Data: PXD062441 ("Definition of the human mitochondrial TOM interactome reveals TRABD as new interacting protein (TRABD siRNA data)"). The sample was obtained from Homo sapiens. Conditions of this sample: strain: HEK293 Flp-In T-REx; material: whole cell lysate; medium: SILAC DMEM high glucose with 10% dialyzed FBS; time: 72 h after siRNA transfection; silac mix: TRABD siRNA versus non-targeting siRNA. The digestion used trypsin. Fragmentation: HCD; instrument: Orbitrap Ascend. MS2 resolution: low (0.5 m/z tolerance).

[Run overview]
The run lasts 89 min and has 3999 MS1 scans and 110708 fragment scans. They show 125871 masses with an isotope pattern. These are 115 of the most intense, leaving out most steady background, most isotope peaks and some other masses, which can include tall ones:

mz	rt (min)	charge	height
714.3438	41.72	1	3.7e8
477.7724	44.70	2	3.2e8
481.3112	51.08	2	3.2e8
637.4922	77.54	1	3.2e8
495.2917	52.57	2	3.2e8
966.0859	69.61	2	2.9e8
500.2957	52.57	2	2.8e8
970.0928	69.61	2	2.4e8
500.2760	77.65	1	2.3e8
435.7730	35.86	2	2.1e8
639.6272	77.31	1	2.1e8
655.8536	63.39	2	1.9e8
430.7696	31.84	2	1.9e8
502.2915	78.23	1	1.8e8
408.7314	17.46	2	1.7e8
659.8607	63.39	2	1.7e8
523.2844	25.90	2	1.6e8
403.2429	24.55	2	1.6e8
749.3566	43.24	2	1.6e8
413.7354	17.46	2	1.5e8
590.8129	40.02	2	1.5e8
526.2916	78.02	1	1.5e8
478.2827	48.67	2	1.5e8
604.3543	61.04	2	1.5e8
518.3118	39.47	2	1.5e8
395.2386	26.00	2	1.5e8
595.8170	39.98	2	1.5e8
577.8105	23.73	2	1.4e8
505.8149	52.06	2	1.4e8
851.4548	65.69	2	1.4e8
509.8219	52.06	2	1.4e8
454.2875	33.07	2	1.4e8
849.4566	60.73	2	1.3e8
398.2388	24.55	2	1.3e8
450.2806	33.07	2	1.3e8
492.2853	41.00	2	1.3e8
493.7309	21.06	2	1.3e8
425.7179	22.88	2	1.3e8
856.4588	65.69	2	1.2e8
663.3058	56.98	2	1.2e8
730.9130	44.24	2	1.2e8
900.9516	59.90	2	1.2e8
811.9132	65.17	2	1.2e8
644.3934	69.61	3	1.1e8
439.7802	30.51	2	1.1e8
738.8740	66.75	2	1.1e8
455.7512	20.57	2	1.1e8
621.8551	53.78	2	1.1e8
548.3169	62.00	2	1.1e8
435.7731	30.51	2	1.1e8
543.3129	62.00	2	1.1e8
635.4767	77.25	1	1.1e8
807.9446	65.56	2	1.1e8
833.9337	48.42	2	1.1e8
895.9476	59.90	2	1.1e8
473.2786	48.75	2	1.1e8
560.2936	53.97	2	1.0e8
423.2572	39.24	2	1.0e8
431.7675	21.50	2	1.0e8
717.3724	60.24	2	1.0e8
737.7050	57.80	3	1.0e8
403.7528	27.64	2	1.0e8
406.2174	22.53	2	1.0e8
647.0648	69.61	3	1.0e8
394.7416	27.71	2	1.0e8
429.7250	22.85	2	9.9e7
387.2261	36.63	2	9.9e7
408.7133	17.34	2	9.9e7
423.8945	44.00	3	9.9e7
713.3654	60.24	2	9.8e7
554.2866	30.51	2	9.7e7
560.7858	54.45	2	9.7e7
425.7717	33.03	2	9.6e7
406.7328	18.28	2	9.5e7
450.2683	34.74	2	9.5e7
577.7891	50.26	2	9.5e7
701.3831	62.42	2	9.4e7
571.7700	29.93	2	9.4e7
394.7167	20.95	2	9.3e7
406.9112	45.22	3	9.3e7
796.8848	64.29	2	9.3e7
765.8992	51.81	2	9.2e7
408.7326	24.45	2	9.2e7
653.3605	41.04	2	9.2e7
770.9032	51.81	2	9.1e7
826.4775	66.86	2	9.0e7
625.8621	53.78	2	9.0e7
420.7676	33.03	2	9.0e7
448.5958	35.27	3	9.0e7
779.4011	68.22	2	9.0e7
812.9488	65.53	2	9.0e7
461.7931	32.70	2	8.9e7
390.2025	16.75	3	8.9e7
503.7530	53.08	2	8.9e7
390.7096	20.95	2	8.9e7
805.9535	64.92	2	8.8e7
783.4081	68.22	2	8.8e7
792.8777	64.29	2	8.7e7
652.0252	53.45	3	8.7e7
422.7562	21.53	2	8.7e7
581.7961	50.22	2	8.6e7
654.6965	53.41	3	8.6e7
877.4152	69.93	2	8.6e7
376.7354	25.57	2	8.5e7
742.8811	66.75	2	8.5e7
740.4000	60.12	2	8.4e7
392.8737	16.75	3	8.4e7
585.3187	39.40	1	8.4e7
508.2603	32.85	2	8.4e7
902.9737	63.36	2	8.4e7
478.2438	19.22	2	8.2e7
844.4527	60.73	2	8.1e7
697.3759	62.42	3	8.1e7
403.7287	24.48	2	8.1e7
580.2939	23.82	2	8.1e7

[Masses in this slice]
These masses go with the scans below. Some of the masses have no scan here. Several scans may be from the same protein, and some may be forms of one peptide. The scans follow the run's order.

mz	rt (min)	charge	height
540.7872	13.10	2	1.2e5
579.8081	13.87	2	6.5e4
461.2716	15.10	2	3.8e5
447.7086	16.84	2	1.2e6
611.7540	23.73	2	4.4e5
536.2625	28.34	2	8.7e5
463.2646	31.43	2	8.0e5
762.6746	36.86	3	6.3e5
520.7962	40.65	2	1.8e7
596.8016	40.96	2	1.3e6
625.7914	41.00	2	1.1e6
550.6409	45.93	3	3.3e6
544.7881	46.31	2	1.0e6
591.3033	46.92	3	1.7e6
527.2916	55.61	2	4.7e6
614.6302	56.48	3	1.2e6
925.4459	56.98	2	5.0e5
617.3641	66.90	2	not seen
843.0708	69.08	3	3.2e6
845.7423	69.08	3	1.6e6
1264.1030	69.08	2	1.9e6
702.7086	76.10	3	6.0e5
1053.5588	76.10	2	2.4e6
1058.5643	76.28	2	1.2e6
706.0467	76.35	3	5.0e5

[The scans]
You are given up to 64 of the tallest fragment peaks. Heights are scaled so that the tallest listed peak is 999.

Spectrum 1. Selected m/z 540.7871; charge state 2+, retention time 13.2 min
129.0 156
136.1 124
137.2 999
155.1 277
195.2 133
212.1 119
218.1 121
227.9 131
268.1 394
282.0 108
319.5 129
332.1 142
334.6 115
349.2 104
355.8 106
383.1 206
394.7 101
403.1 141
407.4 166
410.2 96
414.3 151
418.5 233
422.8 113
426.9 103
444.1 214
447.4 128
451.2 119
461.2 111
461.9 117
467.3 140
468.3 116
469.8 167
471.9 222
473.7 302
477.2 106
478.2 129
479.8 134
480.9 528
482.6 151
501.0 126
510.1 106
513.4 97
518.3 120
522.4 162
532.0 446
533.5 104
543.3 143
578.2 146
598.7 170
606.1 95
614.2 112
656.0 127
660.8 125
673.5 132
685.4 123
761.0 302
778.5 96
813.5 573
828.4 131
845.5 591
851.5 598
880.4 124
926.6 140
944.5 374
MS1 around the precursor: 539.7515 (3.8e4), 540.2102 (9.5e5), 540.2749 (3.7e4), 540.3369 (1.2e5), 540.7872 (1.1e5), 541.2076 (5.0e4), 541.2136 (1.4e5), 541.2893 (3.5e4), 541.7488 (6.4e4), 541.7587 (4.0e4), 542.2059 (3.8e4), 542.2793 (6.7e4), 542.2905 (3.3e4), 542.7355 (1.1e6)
Marked peaks: 155.1 y(1)+ +K(+8), 268.1 y(2)+ +L, 383.1 y(3)+ +D, 685.4 y(6)+ +STN, 845.5 y(7)+ +C(cam), 944.5 y(8)+ +V, 813.5 b(7)+, 926.6 b(8)+ +L, 137.2 y(1)-H2O+, 828.4 y(7)-NH3+, 218.1 b(2)-H2O+, 532.0 precursor-H2O++
Leading candidate: K(+8)VC(cam)STNDLK(+8)
Estimated confidence: secure
Alternative assignments: none in contention
Protein: Poly [ADP-ribose] polymerase 1 (PARP1, P09874)

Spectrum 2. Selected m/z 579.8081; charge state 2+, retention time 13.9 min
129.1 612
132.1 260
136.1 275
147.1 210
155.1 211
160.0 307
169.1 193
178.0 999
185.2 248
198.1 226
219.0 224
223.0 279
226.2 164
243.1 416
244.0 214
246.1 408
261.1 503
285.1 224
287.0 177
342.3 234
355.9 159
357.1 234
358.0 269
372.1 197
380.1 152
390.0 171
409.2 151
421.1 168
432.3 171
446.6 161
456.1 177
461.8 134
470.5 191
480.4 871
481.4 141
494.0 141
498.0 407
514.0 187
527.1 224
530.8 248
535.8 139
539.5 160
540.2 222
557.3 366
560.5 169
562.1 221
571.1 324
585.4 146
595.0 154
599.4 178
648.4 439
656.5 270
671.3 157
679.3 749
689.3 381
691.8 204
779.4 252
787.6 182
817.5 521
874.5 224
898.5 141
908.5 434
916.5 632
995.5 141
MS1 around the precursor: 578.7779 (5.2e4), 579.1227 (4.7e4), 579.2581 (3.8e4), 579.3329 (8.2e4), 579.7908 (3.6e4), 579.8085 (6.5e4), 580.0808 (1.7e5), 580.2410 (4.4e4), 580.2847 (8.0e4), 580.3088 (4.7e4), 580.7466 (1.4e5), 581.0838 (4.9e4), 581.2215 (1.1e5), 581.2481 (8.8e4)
Marked peaks: 147.1 y(1)+ +K, 261.1 y(2)+ +N, 560.5 y(5)+ +EGI, 689.3 y(6)+ +E, 817.5 y(7)+ +K, 916.5 y(8)+ +V, 243.1 b(2)+ +(cam)-GQ, 342.3 b(3)+ +V, 599.4 b(5)+ +KE, 898.5 b(8)+ +EGI, 129.1 y(1)-H2O+, 671.3 y(6)-H2O+, 226.2 b(2)-NH3+, 995.5 b(9)-NH3+, 571.1 precursor-H2O++
Leading candidate: (cam)-GQVKEEGINK
Estimated confidence: favoured
Alternative assignments: none in contention
Protein: Poly [ADP-ribose] polymerase 1 (PARP1, P09874), if the peptide is right

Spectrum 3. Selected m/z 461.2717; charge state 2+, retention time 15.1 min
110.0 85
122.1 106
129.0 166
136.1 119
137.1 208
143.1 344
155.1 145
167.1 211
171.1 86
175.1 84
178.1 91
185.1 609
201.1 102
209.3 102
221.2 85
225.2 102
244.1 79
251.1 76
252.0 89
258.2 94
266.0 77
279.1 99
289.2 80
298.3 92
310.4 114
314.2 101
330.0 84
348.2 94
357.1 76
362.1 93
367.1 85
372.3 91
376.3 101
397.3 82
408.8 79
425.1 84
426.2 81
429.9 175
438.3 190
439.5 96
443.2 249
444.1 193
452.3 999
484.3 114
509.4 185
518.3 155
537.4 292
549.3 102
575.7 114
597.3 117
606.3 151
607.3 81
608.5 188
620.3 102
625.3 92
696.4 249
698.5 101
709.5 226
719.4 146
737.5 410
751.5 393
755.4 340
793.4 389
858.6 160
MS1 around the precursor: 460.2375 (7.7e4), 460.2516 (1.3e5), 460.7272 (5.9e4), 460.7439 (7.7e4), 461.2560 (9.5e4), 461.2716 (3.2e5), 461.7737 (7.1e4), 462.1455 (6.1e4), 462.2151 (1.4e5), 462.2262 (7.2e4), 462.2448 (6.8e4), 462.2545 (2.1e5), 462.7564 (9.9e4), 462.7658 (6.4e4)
Marked peaks: 185.1 y(1)+ +R(+10), 314.2 y(2)+ +E, 484.3 y(4)+ +VA, 597.3 y(5)+ +L, 698.5 y(6)+ +T, 755.4 y(7)+ +G, 438.3 b(4)+, 537.4 b(5)+ +V, 608.5 b(6)+ +A, 737.5 b(7)+ +E, 719.4 b(7)-H2O+, 452.3 precursor-H2O++
Leading candidate: R(+10)GTLVAER(+10)
Estimated confidence: secure
Alternative assignments: none in contention
Protein: Coronin-1B (CORO1B, Q9BR76)

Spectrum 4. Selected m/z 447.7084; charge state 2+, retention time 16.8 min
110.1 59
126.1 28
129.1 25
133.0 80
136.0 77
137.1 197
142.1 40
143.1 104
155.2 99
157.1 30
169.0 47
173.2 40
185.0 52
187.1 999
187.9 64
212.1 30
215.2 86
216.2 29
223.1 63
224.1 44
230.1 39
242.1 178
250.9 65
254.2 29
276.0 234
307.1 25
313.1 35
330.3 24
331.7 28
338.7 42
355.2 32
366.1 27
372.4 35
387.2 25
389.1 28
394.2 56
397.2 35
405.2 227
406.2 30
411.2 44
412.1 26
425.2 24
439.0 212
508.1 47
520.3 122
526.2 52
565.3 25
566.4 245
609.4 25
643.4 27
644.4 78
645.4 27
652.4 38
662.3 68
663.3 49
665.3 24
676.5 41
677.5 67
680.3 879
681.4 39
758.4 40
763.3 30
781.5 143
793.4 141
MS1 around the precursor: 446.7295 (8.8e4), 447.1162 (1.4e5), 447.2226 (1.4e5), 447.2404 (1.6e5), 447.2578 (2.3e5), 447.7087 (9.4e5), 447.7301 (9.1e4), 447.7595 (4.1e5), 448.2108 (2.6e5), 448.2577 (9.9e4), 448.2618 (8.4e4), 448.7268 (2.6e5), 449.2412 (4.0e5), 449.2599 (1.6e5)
Marked peaks: 155.2 y(1)+ +K(+8), 242.1 y(2)+ +S, 405.2 y(3)+ +Y, 520.3 y(4)+ +D, 680.3 y(5)+ +C(cam), 793.4 y(6)+ +L, 215.2 b(2)+ +TL, 137.1 y(1)-H2O+, 387.2 y(3)-H2O+, 662.3 y(5)-H2O+, 187.1 a(2)+, 439.0 precursor-H2O++, 136.0 imm(Y), 406.2 y(3)+ isotope, 681.4 y(5)+ isotope
Leading candidate: TLC(cam)DYSK(+8)
Estimated confidence: secure
Alternative assignments: none in contention
Protein: Protein arginine N-methyltransferase 5 (PRMT5, O14744)

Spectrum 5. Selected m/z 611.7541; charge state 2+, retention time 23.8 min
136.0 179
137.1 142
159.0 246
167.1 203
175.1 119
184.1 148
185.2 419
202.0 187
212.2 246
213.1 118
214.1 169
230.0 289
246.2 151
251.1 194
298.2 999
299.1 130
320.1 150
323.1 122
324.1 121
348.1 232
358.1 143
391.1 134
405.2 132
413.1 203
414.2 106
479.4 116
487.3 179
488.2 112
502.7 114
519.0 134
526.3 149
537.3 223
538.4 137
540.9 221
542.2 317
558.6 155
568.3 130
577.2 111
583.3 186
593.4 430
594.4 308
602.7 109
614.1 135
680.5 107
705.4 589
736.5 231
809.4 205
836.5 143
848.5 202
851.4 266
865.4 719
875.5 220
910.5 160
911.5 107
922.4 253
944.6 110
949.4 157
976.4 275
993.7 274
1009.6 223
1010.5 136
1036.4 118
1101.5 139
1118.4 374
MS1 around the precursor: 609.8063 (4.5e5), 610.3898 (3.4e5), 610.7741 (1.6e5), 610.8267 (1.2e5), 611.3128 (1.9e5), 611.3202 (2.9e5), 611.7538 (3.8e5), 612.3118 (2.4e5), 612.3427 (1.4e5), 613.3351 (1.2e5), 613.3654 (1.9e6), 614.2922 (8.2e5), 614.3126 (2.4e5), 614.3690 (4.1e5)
Marked peaks: 185.2 y(1)+ +R(+10), 298.2 y(2)+ +I, 413.1 y(3)+ +D, 542.2 y(4)+ +E, 705.4 y(5)+ +Y, 865.4 y(6)+ +C(cam), 230.0 b(2)+ +ND, 358.1 b(3)+ +Q, 167.1 y(1)-H2O+, 976.4 y(7)-NH3+, 212.2 b(2)-H2O+, 202.0 a(2)+, 602.7 precursor-H2O++, 136.0 imm(Y)
Leading candidate: NDQC(cam)YEDIR(+10)
Estimated confidence: secure
Alternative assignments: none in contention
Protein: Coronin-1B (CORO1B, Q9BR76)

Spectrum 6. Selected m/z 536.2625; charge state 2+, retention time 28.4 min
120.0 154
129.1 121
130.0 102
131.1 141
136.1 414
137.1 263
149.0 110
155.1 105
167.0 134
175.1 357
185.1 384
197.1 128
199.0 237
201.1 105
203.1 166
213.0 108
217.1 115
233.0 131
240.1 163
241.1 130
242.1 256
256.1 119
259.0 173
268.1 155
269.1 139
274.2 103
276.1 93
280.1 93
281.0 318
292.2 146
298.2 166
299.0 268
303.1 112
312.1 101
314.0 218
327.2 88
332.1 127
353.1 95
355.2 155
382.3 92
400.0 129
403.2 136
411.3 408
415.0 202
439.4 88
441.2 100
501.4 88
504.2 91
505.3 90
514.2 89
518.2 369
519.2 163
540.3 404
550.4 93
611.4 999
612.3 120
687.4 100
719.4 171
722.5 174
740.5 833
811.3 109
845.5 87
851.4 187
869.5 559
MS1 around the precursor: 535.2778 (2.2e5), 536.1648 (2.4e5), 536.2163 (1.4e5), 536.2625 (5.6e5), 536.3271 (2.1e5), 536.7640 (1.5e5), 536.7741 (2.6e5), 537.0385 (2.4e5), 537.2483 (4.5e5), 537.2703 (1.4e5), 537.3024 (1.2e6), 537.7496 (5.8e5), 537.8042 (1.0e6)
Marked peaks: 185.1 y(1)+ +R(+10), 298.2 y(2)+ +I, 411.3 y(3)+ +I, 540.3 y(4)+ +E, 611.4 y(5)+ +A, 740.5 y(6)+ +E, 869.5 y(7)+ +E, 203.1 b(2)+ +DS, 332.1 b(3)+ +E, 722.5 y(6)-H2O+, 314.0 b(3)-H2O+, 514.2 b(5)-H2O+, 175.1 a(2)+, 612.3 y(5)+ isotope
Leading candidate: DSEEAEIIR(+10)
Estimated confidence: secure
Alternative assignments: none in contention
Protein: Poly [ADP-ribose] polymerase 1 (PARP1, P09874)

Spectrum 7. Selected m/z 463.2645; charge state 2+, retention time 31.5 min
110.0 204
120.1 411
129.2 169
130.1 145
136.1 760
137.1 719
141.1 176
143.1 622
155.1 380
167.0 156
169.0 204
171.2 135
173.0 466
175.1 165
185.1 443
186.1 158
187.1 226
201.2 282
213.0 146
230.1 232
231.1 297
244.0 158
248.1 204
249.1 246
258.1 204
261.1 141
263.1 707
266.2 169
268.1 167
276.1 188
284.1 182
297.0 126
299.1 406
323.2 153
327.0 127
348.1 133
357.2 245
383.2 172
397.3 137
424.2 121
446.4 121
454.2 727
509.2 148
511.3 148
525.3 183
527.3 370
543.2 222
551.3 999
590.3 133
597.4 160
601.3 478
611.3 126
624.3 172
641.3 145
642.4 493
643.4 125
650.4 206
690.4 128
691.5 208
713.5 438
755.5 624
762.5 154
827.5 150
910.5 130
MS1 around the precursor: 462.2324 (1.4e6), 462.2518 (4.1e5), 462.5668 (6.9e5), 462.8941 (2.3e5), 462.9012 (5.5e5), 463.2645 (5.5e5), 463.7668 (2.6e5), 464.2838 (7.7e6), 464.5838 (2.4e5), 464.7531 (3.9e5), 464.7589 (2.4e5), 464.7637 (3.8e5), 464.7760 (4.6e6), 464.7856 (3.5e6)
Marked peaks: 155.1 y(1)+ +K(+8), 284.1 y(2)+ +E, 383.2 y(3)+ +V, 551.3 y(5)+ +PA, 650.4 y(6)+ +V, 276.1 b(2)+ +QF, 543.2 b(5)+ +VPA, 642.4 b(6)+ +V, 258.1 b(2)-H2O+, 357.2 b(3)-H2O+, 525.3 b(5)-H2O+, 624.3 b(6)-H2O+, 248.1 a(2)+, 120.1 imm(F), 643.4 b(6)+ isotope
Leading candidate: QFVPAVEK(+8)
Estimated confidence: secure
Alternative assignments: none in contention
Protein: Elongation factor G, mitochondrial (GFM1, Q96RP9)

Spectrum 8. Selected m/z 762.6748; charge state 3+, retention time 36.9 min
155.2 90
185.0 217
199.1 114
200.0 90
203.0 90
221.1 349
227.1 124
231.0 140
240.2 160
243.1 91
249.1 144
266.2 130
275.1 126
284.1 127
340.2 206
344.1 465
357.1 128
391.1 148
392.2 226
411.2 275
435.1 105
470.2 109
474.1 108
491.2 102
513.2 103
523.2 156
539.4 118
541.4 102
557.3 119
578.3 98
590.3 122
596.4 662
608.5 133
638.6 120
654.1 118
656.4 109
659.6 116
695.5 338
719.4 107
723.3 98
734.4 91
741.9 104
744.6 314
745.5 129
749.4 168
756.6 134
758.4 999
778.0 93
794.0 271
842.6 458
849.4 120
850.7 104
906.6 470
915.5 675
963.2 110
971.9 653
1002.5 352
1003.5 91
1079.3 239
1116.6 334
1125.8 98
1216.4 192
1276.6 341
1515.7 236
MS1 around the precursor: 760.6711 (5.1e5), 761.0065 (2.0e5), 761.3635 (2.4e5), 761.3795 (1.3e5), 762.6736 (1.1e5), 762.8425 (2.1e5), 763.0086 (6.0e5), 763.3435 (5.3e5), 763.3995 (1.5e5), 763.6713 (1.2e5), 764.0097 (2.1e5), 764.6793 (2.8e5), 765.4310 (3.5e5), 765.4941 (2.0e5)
Marked peaks: 155.2 y(1)+ +K(+8), 284.1 y(2)+ +E, 470.2 y(4)+ +GE, 557.3 y(5)+ +S, 849.4 y(7)+ +EY, 1079.3 y(9)+ +TE, 1216.4 y(10)+ +H, 608.5 y(10)++, 659.6 y(11)++ +T, 1515.7 y(13)+ +PT, 758.4 y(13)++, 794.0 y(14)++ +A, 850.7 y(15)++ +N, 915.5 y(16)++ +E, 971.9 y(17)++ +I, 231.0 b(2)+ +DD, 344.1 b(3)+ +I, 719.4 b(13)++, 266.2 y(2)-H2O+, 749.4 y(13)-H2O++, 203.0 a(2)+, 756.6 precursor-H2O+++
Leading candidate: DDIIENAPTTHTEEYSGEEK(+8)
Estimated confidence: secure
Alternative assignments: none in contention
Protein: Protein arginine N-methyltransferase 5 (PRMT5, O14744)

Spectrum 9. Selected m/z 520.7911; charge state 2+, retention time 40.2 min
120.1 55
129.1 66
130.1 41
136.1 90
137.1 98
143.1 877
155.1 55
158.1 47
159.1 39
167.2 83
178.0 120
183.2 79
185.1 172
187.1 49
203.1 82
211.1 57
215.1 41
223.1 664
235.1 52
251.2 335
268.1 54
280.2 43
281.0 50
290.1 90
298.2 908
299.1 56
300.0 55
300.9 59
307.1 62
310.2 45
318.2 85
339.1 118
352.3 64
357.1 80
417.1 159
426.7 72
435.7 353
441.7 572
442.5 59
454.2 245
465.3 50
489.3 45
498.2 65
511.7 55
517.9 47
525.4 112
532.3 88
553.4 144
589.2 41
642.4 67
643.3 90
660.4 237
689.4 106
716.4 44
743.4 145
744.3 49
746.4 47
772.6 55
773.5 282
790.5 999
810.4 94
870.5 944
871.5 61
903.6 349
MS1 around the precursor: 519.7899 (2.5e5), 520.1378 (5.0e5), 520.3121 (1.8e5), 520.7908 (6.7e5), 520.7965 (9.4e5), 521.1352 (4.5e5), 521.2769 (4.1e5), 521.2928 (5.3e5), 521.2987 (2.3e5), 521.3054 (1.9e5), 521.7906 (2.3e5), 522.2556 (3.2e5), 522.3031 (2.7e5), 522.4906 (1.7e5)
Marked peaks: 185.1 y(1)+ +R(+10), 298.2 y(2)+ +I, 689.4 y(5)+ +LYD, 790.5 y(6)+ +T, 903.6 y(7)+ +I, 251.2 b(2)+ +HI, 352.3 b(3)+ +T, 465.3 b(4)+ +L, 743.4 b(6)+ +YD, 167.2 y(1)-H2O+, 280.2 y(2)-H2O+, 773.5 y(6)-NH3+, 223.1 a(2)+, 136.1 imm(Y), 744.3 b(6)+ isotope
Leading candidate: HITLYDIR(+10)
Estimated confidence: secure
Alternative assignments: none in contention
Protein: Transcription elongation factor SPT6 (SUPT6H, Q7KZ85)

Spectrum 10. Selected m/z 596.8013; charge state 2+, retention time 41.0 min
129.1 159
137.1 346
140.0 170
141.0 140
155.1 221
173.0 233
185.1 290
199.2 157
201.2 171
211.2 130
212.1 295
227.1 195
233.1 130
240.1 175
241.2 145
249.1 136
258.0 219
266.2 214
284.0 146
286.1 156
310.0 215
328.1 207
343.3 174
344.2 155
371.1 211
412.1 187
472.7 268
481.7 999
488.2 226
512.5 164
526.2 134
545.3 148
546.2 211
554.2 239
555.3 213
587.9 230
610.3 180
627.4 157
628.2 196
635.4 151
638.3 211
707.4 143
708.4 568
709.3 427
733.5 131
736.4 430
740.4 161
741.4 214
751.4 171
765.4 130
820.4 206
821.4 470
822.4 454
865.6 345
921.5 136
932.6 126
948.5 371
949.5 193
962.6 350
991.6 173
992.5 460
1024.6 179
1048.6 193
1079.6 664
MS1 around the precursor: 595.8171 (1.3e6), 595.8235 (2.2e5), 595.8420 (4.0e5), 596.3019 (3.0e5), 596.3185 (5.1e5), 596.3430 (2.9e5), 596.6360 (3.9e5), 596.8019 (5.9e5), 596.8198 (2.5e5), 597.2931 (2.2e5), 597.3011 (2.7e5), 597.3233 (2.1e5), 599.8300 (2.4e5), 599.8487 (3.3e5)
Marked peaks: 155.1 y(1)+ +K(+8), 212.1 y(2)+ +G, 488.2 y(4)+ +YI, 635.4 y(5)+ +F, 736.4 y(6)+ +T, 865.6 y(7)+ +E, 962.6 y(8)+ +P, 481.7 y(8)++, 328.1 b(3)+ +ETP, 137.1 y(1)-H2O+, 310.0 b(3)-H2O+, 587.9 precursor-H2O++
Leading candidate: ETPETFYIGK(+8)
Estimated confidence: secure
Alternative assignments: none in contention
Protein: Transcription elongation factor SPT6 (SUPT6H, Q7KZ85)

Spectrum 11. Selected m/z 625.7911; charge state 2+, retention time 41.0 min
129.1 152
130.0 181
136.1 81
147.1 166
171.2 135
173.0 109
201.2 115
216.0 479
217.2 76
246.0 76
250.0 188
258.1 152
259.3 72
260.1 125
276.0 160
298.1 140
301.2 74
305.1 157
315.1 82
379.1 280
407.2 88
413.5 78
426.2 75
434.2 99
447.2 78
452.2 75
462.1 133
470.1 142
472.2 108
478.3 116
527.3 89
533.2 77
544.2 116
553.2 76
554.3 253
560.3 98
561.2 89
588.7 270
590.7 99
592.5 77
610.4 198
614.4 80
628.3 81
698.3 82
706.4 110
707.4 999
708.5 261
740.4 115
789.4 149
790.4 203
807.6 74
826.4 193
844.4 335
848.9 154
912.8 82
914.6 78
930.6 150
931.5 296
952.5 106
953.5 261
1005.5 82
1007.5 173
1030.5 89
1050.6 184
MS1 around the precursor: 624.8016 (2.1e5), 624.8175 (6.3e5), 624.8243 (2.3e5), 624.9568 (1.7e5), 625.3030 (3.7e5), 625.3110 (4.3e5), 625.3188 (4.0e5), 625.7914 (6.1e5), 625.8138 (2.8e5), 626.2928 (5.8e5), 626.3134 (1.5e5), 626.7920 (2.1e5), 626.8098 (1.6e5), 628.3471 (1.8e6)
Marked peaks: 147.1 y(1)+ +K, 553.2 y(4)+ +C(cam)FV, 610.4 y(5)+ +G, 707.4 y(6)+ +P, 844.4 y(7)+ +H, 1007.5 y(8)+ +Y, 407.2 b(2)+ +(cam)-WY, 544.2 b(3)+ +H, 698.3 b(5)+ +PG, 1005.5 b(7)+ +C(cam)F, 129.1 y(1)-H2O+, 216.0 a(1)+, 379.1 a(2)+, 136.1 imm(Y), 708.5 y(6)+ isotope
Leading candidate: (cam)-WYHPGC(cam)FVK
Estimated confidence: favoured
Alternative assignments: none in contention
Protein: Poly [ADP-ribose] polymerase 1 (PARP1, P09874), if the peptide is right

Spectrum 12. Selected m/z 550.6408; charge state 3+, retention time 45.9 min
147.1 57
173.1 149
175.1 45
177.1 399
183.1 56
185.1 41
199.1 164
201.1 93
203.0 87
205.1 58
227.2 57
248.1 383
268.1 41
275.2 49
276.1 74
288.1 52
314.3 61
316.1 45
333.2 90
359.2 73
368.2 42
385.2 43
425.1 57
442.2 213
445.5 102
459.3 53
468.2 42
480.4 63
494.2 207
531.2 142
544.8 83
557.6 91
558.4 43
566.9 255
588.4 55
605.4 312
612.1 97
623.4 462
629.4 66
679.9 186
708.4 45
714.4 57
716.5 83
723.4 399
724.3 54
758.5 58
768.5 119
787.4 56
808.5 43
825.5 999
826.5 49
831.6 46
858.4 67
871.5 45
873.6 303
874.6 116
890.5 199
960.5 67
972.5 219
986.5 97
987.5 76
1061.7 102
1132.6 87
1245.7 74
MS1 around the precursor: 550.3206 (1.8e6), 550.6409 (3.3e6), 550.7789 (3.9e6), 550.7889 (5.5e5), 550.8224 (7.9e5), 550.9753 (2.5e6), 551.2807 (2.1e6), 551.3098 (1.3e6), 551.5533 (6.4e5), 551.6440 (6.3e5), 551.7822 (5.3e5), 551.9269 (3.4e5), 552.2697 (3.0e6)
Marked peaks: 147.1 y(1)+ +K, 275.2 y(2)+ +K, 459.3 y(4)+ +AL, 588.4 y(5)+ +E, 716.5 y(6)+ +K, 831.6 y(7)+ +D, 960.5 y(8)+ +E, 1061.7 y(9)+ +T, 531.2 y(9)++, 1132.6 y(10)+ +A, 566.9 y(10)++, 1245.7 y(11)+ +L, 623.4 y(11)++, 723.4 y(13)++ +SL, 205.1 b(2)+ +GF, 442.2 y(4)-NH3+, 714.4 y(13)-H2O++, 177.1 a(2)+, 544.8 precursor-H2O+++
Leading candidate: GFSLLATEDKEALKK
Estimated confidence: secure
Alternative assignments: none in contention
Protein: Poly [ADP-ribose] polymerase 1 (PARP1, P09874)

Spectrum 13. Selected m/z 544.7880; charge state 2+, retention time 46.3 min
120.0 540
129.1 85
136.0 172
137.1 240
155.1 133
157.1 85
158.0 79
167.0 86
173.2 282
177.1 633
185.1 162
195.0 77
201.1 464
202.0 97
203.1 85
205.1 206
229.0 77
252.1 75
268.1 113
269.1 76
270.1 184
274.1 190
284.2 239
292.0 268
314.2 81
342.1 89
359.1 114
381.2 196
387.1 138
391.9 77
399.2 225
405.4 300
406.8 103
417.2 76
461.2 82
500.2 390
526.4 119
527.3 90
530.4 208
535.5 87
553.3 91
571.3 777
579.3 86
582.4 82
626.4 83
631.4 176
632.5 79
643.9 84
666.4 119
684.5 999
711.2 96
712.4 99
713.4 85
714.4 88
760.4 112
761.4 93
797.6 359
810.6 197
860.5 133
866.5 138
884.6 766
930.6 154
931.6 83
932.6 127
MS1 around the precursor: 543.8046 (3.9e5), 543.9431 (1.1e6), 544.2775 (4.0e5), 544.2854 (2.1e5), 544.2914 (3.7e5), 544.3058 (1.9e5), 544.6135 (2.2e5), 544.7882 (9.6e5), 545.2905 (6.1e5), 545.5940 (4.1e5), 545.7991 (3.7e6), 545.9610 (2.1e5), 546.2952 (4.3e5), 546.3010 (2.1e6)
Compared with scan 12, this peptide measures about 561.34 Da lighter. The peaks in common include that scan's b(2)+. Shifted by that mass: scan 12's y(6)+ to 155.1 (y(1)+ here), y(7)+ to 270.1 (y(2)+ here), y(8)+ to 399.2 (y(3)+ here), y(9)+ to 500.2 (y(4)+ here), y(10)+ to 571.3 (y(5)+ here).
Marked peaks: 155.1 y(1)+ +K(+8), 270.1 y(2)+ +D, 399.2 y(3)+ +E, 500.2 y(4)+ +T, 571.3 y(5)+ +A, 684.5 y(6)+ +L, 797.6 y(7)+ +L, 884.6 y(8)+ +S, 205.1 b(2)+ +GF, 292.0 b(3)+ +S, 405.4 b(4)+ +L, 137.1 y(1)-H2O+, 252.1 y(2)-H2O+, 381.2 y(3)-H2O+, 553.3 y(5)-H2O+, 666.4 y(6)-H2O+, 866.5 y(8)-H2O+, 274.1 b(3)-H2O+, 387.1 b(4)-H2O+, 177.1 a(2)+, 120.0 imm(F)
Leading candidate: GFSLLATEDK(+8)
Estimated confidence: secure
Alternative assignments: none in contention
Protein: Poly [ADP-ribose] polymerase 1 (PARP1, P09874)

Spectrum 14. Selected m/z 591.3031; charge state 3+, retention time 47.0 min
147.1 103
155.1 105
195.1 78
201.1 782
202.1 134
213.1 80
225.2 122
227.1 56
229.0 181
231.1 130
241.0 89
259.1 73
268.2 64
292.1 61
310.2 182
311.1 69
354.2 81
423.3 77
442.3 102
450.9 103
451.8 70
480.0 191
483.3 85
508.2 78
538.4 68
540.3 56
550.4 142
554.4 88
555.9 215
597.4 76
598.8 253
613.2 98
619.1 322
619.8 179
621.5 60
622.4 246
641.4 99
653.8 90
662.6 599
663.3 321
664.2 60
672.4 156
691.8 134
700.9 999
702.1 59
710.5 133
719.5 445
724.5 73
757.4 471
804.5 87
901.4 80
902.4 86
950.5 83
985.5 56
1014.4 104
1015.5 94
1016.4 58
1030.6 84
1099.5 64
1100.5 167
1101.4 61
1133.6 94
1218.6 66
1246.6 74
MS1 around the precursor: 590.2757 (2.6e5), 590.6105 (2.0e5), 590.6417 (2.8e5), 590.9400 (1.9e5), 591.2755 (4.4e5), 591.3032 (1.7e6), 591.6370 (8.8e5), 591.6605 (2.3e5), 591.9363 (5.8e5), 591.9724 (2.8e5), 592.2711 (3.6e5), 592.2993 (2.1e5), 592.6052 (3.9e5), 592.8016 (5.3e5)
Marked peaks: 155.1 y(1)+ +K(+8), 268.2 y(2)+ +L, 483.3 y(4)+ +SQ, 554.4 y(5)+ +A, 641.4 y(6)+ +S, 804.5 y(7)+ +Y, 1030.6 y(9)+ +PE, 598.8 y(10)++ +R(+10), 672.4 y(11)++ +F, 700.9 y(12)++ +G, 757.4 y(13)++ +L, 259.1 b(2)+ +EE, 1218.6 b(10)+, 663.3 y(11)-H2O++, 241.0 b(2)-H2O+, 354.2 b(3)-H2O+, 724.5 b(6)-H2O+, 950.5 b(8)-H2O+, 231.1 a(2)+
Leading candidate: EELGFR(+10)PEYSASQLK(+8)
Estimated confidence: secure
Alternative assignments: none in contention
Protein: Poly [ADP-ribose] polymerase 1 (PARP1, P09874)

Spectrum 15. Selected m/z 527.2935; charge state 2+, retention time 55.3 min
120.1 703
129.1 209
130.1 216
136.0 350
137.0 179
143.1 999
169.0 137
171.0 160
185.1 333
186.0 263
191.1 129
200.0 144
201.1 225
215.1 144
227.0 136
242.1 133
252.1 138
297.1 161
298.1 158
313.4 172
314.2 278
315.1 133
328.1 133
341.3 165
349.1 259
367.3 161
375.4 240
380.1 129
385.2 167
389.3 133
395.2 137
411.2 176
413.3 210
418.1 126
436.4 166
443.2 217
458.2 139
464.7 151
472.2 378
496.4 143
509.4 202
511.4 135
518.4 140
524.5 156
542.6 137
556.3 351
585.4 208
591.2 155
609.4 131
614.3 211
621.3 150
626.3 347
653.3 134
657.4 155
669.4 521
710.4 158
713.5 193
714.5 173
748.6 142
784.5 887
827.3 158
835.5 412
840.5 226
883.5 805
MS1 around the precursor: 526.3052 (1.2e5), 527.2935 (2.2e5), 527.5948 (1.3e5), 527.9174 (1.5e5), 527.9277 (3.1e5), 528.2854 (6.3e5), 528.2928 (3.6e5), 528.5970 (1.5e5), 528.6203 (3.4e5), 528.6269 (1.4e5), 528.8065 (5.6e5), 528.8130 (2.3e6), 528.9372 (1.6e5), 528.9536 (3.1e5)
Marked peaks: 185.1 y(1)+ +R(+10), 314.2 y(2)+ +E, 443.2 y(3)+ +E, 556.3 y(4)+ +I, 669.4 y(5)+ +L, 784.5 y(6)+ +D, 883.5 y(7)+ +V, 171.0 b(2)+ +GI, 385.2 b(4)+ +VD, 297.1 y(2)-NH3+, 252.1 b(3)-H2O+, 367.3 b(4)-H2O+, 143.1 a(2)+, 518.4 precursor-H2O++
Leading candidate: GIVDLIEER(+10)
Estimated confidence: secure
Alternative assignments: none in contention
Protein: Elongation factor G, mitochondrial (GFM1, Q96RP9)

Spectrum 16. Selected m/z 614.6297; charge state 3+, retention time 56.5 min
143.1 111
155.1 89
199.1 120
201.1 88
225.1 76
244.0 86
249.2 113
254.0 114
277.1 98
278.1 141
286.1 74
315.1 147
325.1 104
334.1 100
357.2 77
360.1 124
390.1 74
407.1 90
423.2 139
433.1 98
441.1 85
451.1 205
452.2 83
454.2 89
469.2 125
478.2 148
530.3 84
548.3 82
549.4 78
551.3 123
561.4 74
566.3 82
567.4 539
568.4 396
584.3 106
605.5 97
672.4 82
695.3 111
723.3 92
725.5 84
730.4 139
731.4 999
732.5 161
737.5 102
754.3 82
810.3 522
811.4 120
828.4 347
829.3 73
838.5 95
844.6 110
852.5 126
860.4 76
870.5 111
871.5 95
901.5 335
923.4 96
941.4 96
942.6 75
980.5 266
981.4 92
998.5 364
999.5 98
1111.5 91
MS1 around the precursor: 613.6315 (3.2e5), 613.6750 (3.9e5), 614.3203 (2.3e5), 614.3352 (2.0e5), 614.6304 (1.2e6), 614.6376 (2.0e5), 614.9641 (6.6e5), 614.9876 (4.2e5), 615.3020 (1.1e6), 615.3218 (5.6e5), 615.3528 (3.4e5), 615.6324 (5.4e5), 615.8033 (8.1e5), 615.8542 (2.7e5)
Marked peaks: 155.1 y(1)+ +K(+8), 325.1 y(3)+ +AV, 454.2 y(4)+ +E, 568.4 y(5)+ +N, 731.4 y(6)+ +Y, 901.5 y(8)+ +GL, 469.2 b(4)+, 566.3 b(5)+ +P, 357.2 b(6)++ +F, 828.4 b(7)+ +D, 941.4 b(8)+ +L, 998.5 b(9)+ +G, 1111.5 b(10)+ +L, 551.3 y(5)-NH3+, 548.3 b(5)-H2O+, 810.3 b(7)-H2O+, 980.5 b(9)-H2O+, 451.1 b(4)-H2O+ or y(8)++, 844.6 y(7)+ or b(15)++, 732.5 y(6)+ isotope, 811.4 b(7)-H2O+ isotope, 829.3 b(7)+ isotope, 981.4 b(9)-H2O+ isotope, 999.5 b(9)+ isotope
Leading candidate: EDSHPFDLGLYNEAVK(+8)
Estimated confidence: secure
Alternative assignments: none in contention
Protein: Replication protein A 14 kDa subunit (RPA3, P35244)

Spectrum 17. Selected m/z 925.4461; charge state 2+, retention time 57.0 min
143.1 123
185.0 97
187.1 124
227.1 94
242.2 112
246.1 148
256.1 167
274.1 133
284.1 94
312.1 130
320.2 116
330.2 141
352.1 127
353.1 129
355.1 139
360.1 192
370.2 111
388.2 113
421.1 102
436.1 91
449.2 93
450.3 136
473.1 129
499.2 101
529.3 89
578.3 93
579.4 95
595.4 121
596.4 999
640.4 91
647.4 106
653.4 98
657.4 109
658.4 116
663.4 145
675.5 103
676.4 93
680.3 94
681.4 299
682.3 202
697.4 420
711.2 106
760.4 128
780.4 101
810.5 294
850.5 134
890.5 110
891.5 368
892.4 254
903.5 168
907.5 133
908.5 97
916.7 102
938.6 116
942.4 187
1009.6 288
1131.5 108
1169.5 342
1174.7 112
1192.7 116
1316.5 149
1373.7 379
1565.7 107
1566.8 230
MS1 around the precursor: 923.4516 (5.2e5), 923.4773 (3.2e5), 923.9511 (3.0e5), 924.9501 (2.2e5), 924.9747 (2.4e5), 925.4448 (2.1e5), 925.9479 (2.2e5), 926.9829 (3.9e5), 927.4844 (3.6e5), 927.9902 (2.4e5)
Marked peaks: 242.2 y(2)+ +SK(+8), 370.2 y(3)+ +Q, 499.2 y(4)+ +E, 596.4 y(5)+ +P, 697.4 y(6)+ +T, 810.5 y(7)+ +I, 938.6 y(8)+ +Q, 1009.6 y(9)+ +A, 1169.5 y(10)+ +C(cam), 1316.5 y(11)+ +F, 1373.7 y(12)+ +G, 330.2 b(3)+ +LTD, 681.4 b(6)+ +FGF, 578.3 y(5)-H2O+, 579.4 y(5)-NH3+, 680.3 y(6)-NH3+, 312.1 b(3)-H2O+, 663.4 b(6)-H2O+, 187.1 a(2)+, 449.2 a(4)+, 916.7 precursor-H2O++
Leading candidate: LTDFGFC(cam)AQITPEQSK(+8)
Estimated confidence: secure
Alternative assignments: none in contention
Protein: Serine/threonine-protein kinase PAK 2 (PAK2, Q13177) (or a close relative)

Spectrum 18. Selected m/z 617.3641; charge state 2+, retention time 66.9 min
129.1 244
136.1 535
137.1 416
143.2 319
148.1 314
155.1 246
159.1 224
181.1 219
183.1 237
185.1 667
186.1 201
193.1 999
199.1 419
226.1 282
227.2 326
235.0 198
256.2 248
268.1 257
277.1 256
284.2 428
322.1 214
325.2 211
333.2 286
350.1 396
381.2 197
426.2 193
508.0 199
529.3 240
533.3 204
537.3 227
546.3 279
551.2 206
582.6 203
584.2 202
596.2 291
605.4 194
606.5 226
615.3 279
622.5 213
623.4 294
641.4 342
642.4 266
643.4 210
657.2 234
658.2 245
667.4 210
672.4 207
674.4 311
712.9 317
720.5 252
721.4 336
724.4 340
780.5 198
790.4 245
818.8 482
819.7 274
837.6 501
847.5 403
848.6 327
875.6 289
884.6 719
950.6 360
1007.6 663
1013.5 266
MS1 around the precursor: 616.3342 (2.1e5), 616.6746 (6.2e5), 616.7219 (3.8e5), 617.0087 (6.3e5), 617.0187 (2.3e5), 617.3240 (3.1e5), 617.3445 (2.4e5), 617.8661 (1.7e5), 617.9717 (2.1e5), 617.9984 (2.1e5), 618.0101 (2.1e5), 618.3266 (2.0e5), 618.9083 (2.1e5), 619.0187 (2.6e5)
Marked peaks: 185.1 y(1)+ +R(+10), 596.2 y(4)+ +TYF, 724.4 y(5)+ +Q, 837.6 y(6)+ +L, 950.6 y(7)+ +L, 1007.6 y(8)+ +G, 227.2 b(2)+ +IL, 284.2 b(3)+ +G, 721.4 b(7)-H2O+, 199.1 a(2)+, 256.2 a(3)+, 136.1 imm(Y)
Leading candidate: ILGLLQTYFR(+10)
Estimated confidence: secure
Alternative assignments: none in contention
Protein: EP300-interacting inhibitor of differentiation 3 (EID3, Q8N140) (or a close relative)

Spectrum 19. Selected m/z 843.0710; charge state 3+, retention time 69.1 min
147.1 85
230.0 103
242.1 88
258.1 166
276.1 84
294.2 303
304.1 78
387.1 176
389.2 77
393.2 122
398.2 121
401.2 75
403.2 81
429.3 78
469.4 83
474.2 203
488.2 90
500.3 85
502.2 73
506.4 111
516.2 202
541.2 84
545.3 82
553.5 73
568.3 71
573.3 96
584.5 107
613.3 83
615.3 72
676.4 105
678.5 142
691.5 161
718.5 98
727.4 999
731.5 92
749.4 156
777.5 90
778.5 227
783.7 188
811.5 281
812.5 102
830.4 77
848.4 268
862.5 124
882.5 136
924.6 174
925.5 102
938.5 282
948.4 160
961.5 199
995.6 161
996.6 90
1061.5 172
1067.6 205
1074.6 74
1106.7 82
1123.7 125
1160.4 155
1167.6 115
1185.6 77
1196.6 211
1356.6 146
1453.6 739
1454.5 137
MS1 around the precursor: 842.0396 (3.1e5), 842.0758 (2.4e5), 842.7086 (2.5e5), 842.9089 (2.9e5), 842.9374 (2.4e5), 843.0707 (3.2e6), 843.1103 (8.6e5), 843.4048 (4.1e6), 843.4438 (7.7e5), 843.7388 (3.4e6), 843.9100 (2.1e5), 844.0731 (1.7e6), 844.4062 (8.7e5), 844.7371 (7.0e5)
Marked peaks: 147.1 y(1)+ +K, 294.2 y(2)+ +F, 393.2 y(3)+ +V, 506.4 y(4)+ +L, 691.5 y(6)+ +GQ, 778.5 y(7)+ +S, 938.5 y(8)+ +C(cam), 1067.6 y(9)+ +E, 1196.6 y(10)+ +E, 1356.6 y(11)+ +C(cam), 1453.6 y(12)+ +P, 727.4 y(12)++, 474.2 b(5)+, 573.3 b(6)+ +V, 777.5 b(8)+ +FG, 389.2 b(8)++, 848.4 b(9)+ +A, 961.5 b(10)+ +L, 1074.6 b(11)+ +L, 276.1 y(2)-H2O+, 718.5 y(12)-H2O++, 830.4 b(9)-H2O+, 545.3 a(6)+, 749.4 a(8)+, 1454.5 y(12)+ isotope
Leading candidate: VADGMVFGALLPC(cam)EEC(cam)SGQLVFK
Estimated confidence: secure
Alternative assignments: none in contention
Protein: Poly [ADP-ribose] polymerase 1 (PARP1, P09874)

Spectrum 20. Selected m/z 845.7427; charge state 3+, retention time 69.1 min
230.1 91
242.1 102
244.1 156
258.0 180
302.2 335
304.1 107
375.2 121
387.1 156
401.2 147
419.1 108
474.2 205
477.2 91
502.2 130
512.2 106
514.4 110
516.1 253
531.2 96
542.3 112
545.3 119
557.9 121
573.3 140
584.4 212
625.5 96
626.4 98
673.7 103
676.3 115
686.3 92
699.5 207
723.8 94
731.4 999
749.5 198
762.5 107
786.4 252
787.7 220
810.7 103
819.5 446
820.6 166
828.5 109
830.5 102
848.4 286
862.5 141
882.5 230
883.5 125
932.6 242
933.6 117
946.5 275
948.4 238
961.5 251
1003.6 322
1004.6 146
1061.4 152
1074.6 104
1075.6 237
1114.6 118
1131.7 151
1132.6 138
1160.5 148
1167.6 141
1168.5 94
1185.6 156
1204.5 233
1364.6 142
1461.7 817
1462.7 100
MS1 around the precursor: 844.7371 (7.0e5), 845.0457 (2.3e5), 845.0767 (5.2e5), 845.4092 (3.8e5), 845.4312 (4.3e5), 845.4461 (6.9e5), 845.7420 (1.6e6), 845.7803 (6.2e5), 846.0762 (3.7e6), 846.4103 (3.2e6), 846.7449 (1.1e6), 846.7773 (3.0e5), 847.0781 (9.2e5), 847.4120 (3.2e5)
Against scan 19, this peptide measures about 8.02 Da heavier. The peaks in common include that scan's b(5)+, b(6)+, b(9)+, b(10)+ and b(11)+. Shifted by that mass: that scan's y(2)+ to 302.2, y(3)+ to 401.2, y(4)+ to 514.4, y(6)+ to 699.5, y(7)+ to 786.4.
Marked peaks: 302.2 y(2)+ +FK(+8), 401.2 y(3)+ +V, 514.4 y(4)+ +L, 699.5 y(6)+ +GQ, 786.4 y(7)+ +S, 946.5 y(8)+ +C(cam), 1075.6 y(9)+ +E, 1204.5 y(10)+ +E, 1364.6 y(11)+ +C(cam), 1461.7 y(12)+ +P, 474.2 b(5)+, 573.3 b(6)+ +V, 848.4 b(9)+ +FGA, 961.5 b(10)+ +L, 1074.6 b(11)+ +L, 830.5 b(9)-H2O+, 545.3 a(6)+, 1462.7 y(12)+ isotope
Leading candidate: VADGMVFGALLPC(cam)EEC(cam)SGQLVFK(+8)
Estimated confidence: secure
Alternative assignments: none in contention
Protein: Poly [ADP-ribose] polymerase 1 (PARP1, P09874)

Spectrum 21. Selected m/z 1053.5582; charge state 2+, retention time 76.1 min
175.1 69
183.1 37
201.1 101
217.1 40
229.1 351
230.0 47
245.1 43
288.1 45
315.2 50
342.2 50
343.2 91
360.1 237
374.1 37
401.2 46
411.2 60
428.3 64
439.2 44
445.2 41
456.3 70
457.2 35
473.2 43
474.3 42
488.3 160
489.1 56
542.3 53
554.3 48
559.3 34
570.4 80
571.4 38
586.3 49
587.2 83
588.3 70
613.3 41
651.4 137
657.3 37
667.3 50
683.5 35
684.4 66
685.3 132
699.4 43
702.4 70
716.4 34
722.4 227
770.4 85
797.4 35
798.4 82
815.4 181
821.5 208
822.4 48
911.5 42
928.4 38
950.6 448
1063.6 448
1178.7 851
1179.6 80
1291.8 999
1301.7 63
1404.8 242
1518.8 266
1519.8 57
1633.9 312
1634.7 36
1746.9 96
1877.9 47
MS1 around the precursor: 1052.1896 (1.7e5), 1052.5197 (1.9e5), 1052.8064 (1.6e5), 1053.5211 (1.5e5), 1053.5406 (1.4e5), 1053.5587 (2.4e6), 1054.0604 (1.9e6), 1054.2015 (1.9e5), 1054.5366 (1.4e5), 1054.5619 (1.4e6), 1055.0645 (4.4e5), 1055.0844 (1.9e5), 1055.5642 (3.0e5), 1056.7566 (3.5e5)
Marked peaks: 175.1 y(1)+ +R, 288.1 y(2)+ +L, 401.2 y(3)+ +L, 488.3 y(4)+ +S, 651.4 y(5)+ +Y, 722.4 y(6)+ +A, 821.5 y(7)+ +V, 950.6 y(8)+ +E, 1063.6 y(9)+ +I, 1178.7 y(10)+ +D, 1291.8 y(11)+ +L, 1404.8 y(12)+ +L, 1518.8 y(13)+ +N, 1633.9 y(14)+ +D, 1746.9 y(15)+ +L, 1877.9 y(16)+ +M, 229.1 b(2)+ +VE, 360.1 b(3)+ +M, 473.2 b(4)+ +L, 588.3 b(5)+ +D, 702.4 b(6)+ +N, 815.4 b(7)+ +L, 928.4 b(8)+ +L, 342.2 b(3)-H2O+, 343.2 b(3)-NH3+, 456.3 b(4)-NH3+, 570.4 b(5)-H2O+, 684.4 b(6)-H2O+, 685.3 b(6)-NH3+, 797.4 b(7)-H2O+, 798.4 b(7)-NH3+, 911.5 b(8)-NH3+, 201.1 a(2)+, 445.2 a(4)+, 489.1 y(4)+ isotope, 571.4 b(5)-H2O+ isotope, 822.4 y(7)+ isotope, 1179.6 y(10)+ isotope, 1519.8 y(13)+ isotope, 1634.7 y(14)+ isotope
Leading candidate: VEMLDNLLDIEVAYSLLR
Estimated confidence: secure
Alternative assignments: none in contention
Protein: Poly [ADP-ribose] polymerase 1 (PARP1, P09874)

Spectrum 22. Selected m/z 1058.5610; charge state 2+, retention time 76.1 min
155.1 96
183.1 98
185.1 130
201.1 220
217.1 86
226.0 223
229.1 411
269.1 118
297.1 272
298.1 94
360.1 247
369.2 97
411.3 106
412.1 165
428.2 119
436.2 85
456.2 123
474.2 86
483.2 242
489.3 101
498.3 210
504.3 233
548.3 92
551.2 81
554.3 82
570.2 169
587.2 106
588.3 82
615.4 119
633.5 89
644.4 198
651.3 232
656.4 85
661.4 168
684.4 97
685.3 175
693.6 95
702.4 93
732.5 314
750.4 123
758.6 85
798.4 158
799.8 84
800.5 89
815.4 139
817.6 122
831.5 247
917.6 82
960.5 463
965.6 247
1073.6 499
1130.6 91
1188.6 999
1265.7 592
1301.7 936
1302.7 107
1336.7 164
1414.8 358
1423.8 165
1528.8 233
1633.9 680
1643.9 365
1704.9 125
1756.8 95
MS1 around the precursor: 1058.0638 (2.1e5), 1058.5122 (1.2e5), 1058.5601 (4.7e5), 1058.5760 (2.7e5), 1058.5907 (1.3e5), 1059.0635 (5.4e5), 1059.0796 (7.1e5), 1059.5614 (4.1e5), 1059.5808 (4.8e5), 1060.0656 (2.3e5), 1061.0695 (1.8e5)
Relative to scan 21, the neutral mass is about 10.01 Da heavier. Shared peaks include that scan's b(2)+, b(3)+, b(5)+, b(6)+ and b(7)+. Moved by the same mass: scan 21's y(1)+ to 185.1, y(3)+ to 411.3, y(4)+ to 498.3, y(5)+ to 661.4, y(6)+ to 732.5.
Marked peaks: 185.1 y(1)+ +R(+10), 411.3 y(3)+ +LL, 498.3 y(4)+ +S, 661.4 y(5)+ +Y, 732.5 y(6)+ +A, 831.5 y(7)+ +V, 960.5 y(8)+ +E, 1073.6 y(9)+ +I, 1188.6 y(10)+ +D, 1301.7 y(11)+ +L, 651.3 y(11)++, 1414.8 y(12)+ +L, 1528.8 y(13)+ +N, 1643.9 y(14)+ +D, 1756.8 y(15)+ +L, 229.1 b(2)+ +VE, 360.1 b(3)+ +M, 588.3 b(5)+ +LD, 702.4 b(6)+ +N, 815.4 b(7)+ +L, 644.4 y(5)-NH3+, 570.2 b(5)-H2O+, 684.4 b(6)-H2O+, 685.3 b(6)-NH3+, 798.4 b(7)-NH3+, 201.1 a(2)+, 1302.7 y(11)+ isotope
Leading candidate: VEMLDNLLDIEVAYSLLR(+10)
Estimated confidence: secure
Alternative assignments: none in contention
Protein: Poly [ADP-ribose] polymerase 1 (PARP1, P09874)

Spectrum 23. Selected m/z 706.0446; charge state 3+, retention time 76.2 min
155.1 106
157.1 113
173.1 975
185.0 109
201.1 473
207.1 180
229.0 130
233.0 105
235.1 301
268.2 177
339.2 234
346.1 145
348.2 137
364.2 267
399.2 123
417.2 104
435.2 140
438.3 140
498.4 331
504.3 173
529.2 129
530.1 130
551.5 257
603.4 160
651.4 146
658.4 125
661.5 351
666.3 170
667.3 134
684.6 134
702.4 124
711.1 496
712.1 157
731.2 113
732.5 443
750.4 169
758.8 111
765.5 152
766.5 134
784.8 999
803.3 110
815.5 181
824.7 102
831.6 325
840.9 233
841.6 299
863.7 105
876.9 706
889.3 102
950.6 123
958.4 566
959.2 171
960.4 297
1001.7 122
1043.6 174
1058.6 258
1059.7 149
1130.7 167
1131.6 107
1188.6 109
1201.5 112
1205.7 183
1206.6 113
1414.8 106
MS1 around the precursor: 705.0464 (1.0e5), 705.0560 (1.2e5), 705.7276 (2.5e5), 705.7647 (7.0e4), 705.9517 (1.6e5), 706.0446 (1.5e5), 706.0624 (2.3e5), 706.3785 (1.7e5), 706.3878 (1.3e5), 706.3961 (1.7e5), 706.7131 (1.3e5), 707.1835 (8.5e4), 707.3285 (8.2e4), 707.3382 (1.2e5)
Same neutral mass as scan 22, in a different charge state and at about the same time. Recurring here: that scan's y(4)+, y(5)+, y(6)+, y(7)+, y(8)+, y(10)+, y(11)++ and y(12)+.
Marked peaks: 185.0 y(1)+ +R(+10), 498.4 y(4)+ +SLL, 661.5 y(5)+ +Y, 732.5 y(6)+ +A, 831.6 y(7)+ +V, 960.4 y(8)+ +E, 1188.6 y(10)+ +DI, 651.4 y(11)++ +L, 1414.8 y(12)+ +L, 229.0 b(2)+ +VE, 702.4 b(6)+, 815.5 b(7)+ +L, 1043.6 b(9)+ +LD, 201.1 a(2)+
Leading candidate: VEMLDNLLDIEVAYSLLR(+10)
Estimated confidence: secure
Alternative assignments: none in contention
Protein: Poly [ADP-ribose] polymerase 1 (PARP1, P09874)

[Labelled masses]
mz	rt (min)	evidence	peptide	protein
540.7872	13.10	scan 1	K(+8)VC(cam)STNDLK(+8)	PARP1
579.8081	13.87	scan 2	(cam)-GQVKEEGINK (uncertain)	PARP1, if the peptide is right
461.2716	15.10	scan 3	R(+10)GTLVAER(+10)	CORO1B
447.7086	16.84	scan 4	TLC(cam)DYSK(+8)	PRMT5
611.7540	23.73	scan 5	NDQC(cam)YEDIR(+10)	CORO1B
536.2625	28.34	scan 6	DSEEAEIIR(+10)	PARP1
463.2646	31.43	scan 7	QFVPAVEK(+8)	GFM1
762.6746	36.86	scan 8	DDIIENAPTTHTEEYSGEEK(+8)	PRMT5
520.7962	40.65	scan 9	HITLYDIR(+10)	SUPT6H
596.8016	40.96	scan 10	ETPETFYIGK(+8)	SUPT6H
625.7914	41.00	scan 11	(cam)-WYHPGC(cam)FVK (uncertain)	PARP1, if the peptide is right
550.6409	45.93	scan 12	GFSLLATEDKEALKK	PARP1
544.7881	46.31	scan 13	GFSLLATEDK(+8)	PARP1
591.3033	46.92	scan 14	EELGFR(+10)PEYSASQLK(+8)	PARP1
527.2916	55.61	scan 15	GIVDLIEER(+10)	GFM1
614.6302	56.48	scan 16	EDSHPFDLGLYNEAVK(+8)	RPA3
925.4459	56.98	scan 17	LTDFGFC(cam)AQITPEQSK(+8)	PAK2 (or a close relative)
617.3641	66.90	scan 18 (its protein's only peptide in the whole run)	ILGLLQTYFR(+10)	EID3 (or a close relative) (rests on one peptide)
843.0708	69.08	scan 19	VADGMVFGALLPC(cam)EEC(cam)SGQLVFK	PARP1
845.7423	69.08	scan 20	VADGMVFGALLPC(cam)EEC(cam)SGQLVFK(+8)	PARP1
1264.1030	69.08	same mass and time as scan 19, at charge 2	VADGMVFGALLPC(cam)EEC(cam)SGQLVFK	PARP1
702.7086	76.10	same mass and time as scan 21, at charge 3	VEMLDNLLDIEVAYSLLR	PARP1
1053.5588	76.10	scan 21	VEMLDNLLDIEVAYSLLR	PARP1
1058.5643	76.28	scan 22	VEMLDNLLDIEVAYSLLR(+10)	PARP1
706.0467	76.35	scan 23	VEMLDNLLDIEVAYSLLR(+10)	PARP1

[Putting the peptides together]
- Scans 1, 6, 12, 13, 14, 19, 20, 21, 22 and 23: 7 peptides of Poly [ADP-ribose] polymerase 1 (PARP1, P09874). These scans cover residues 168-197, 254-262, 283-305, 762-779 and 807-815 of its 1014 residues. Scans 2 and 11 may belong here too.
- Scans 3 and 5: 2 peptides of Coronin-1B (CORO1B, Q9BR76). These scans cover residues 22-30 and 207-214 of its 489 residues.
- Scans 4 and 8: 2 peptides of Protein arginine N-methyltransferase 5 (PRMT5, O14744). These scans cover residues 165-184 and 194-200 of its 637 residues.
- Scans 7 and 15: 2 peptides of Elongation factor G, mitochondrial (GFM1, Q96RP9). These scans cover residues 213-221 and 581-588 of its 751 residues.
- Scans 9 and 10: 2 peptides of Transcription elongation factor SPT6 (SUPT6H, Q7KZ85). These scans cover residues 1120-1127 and 1156-1165 of its 1726 residues.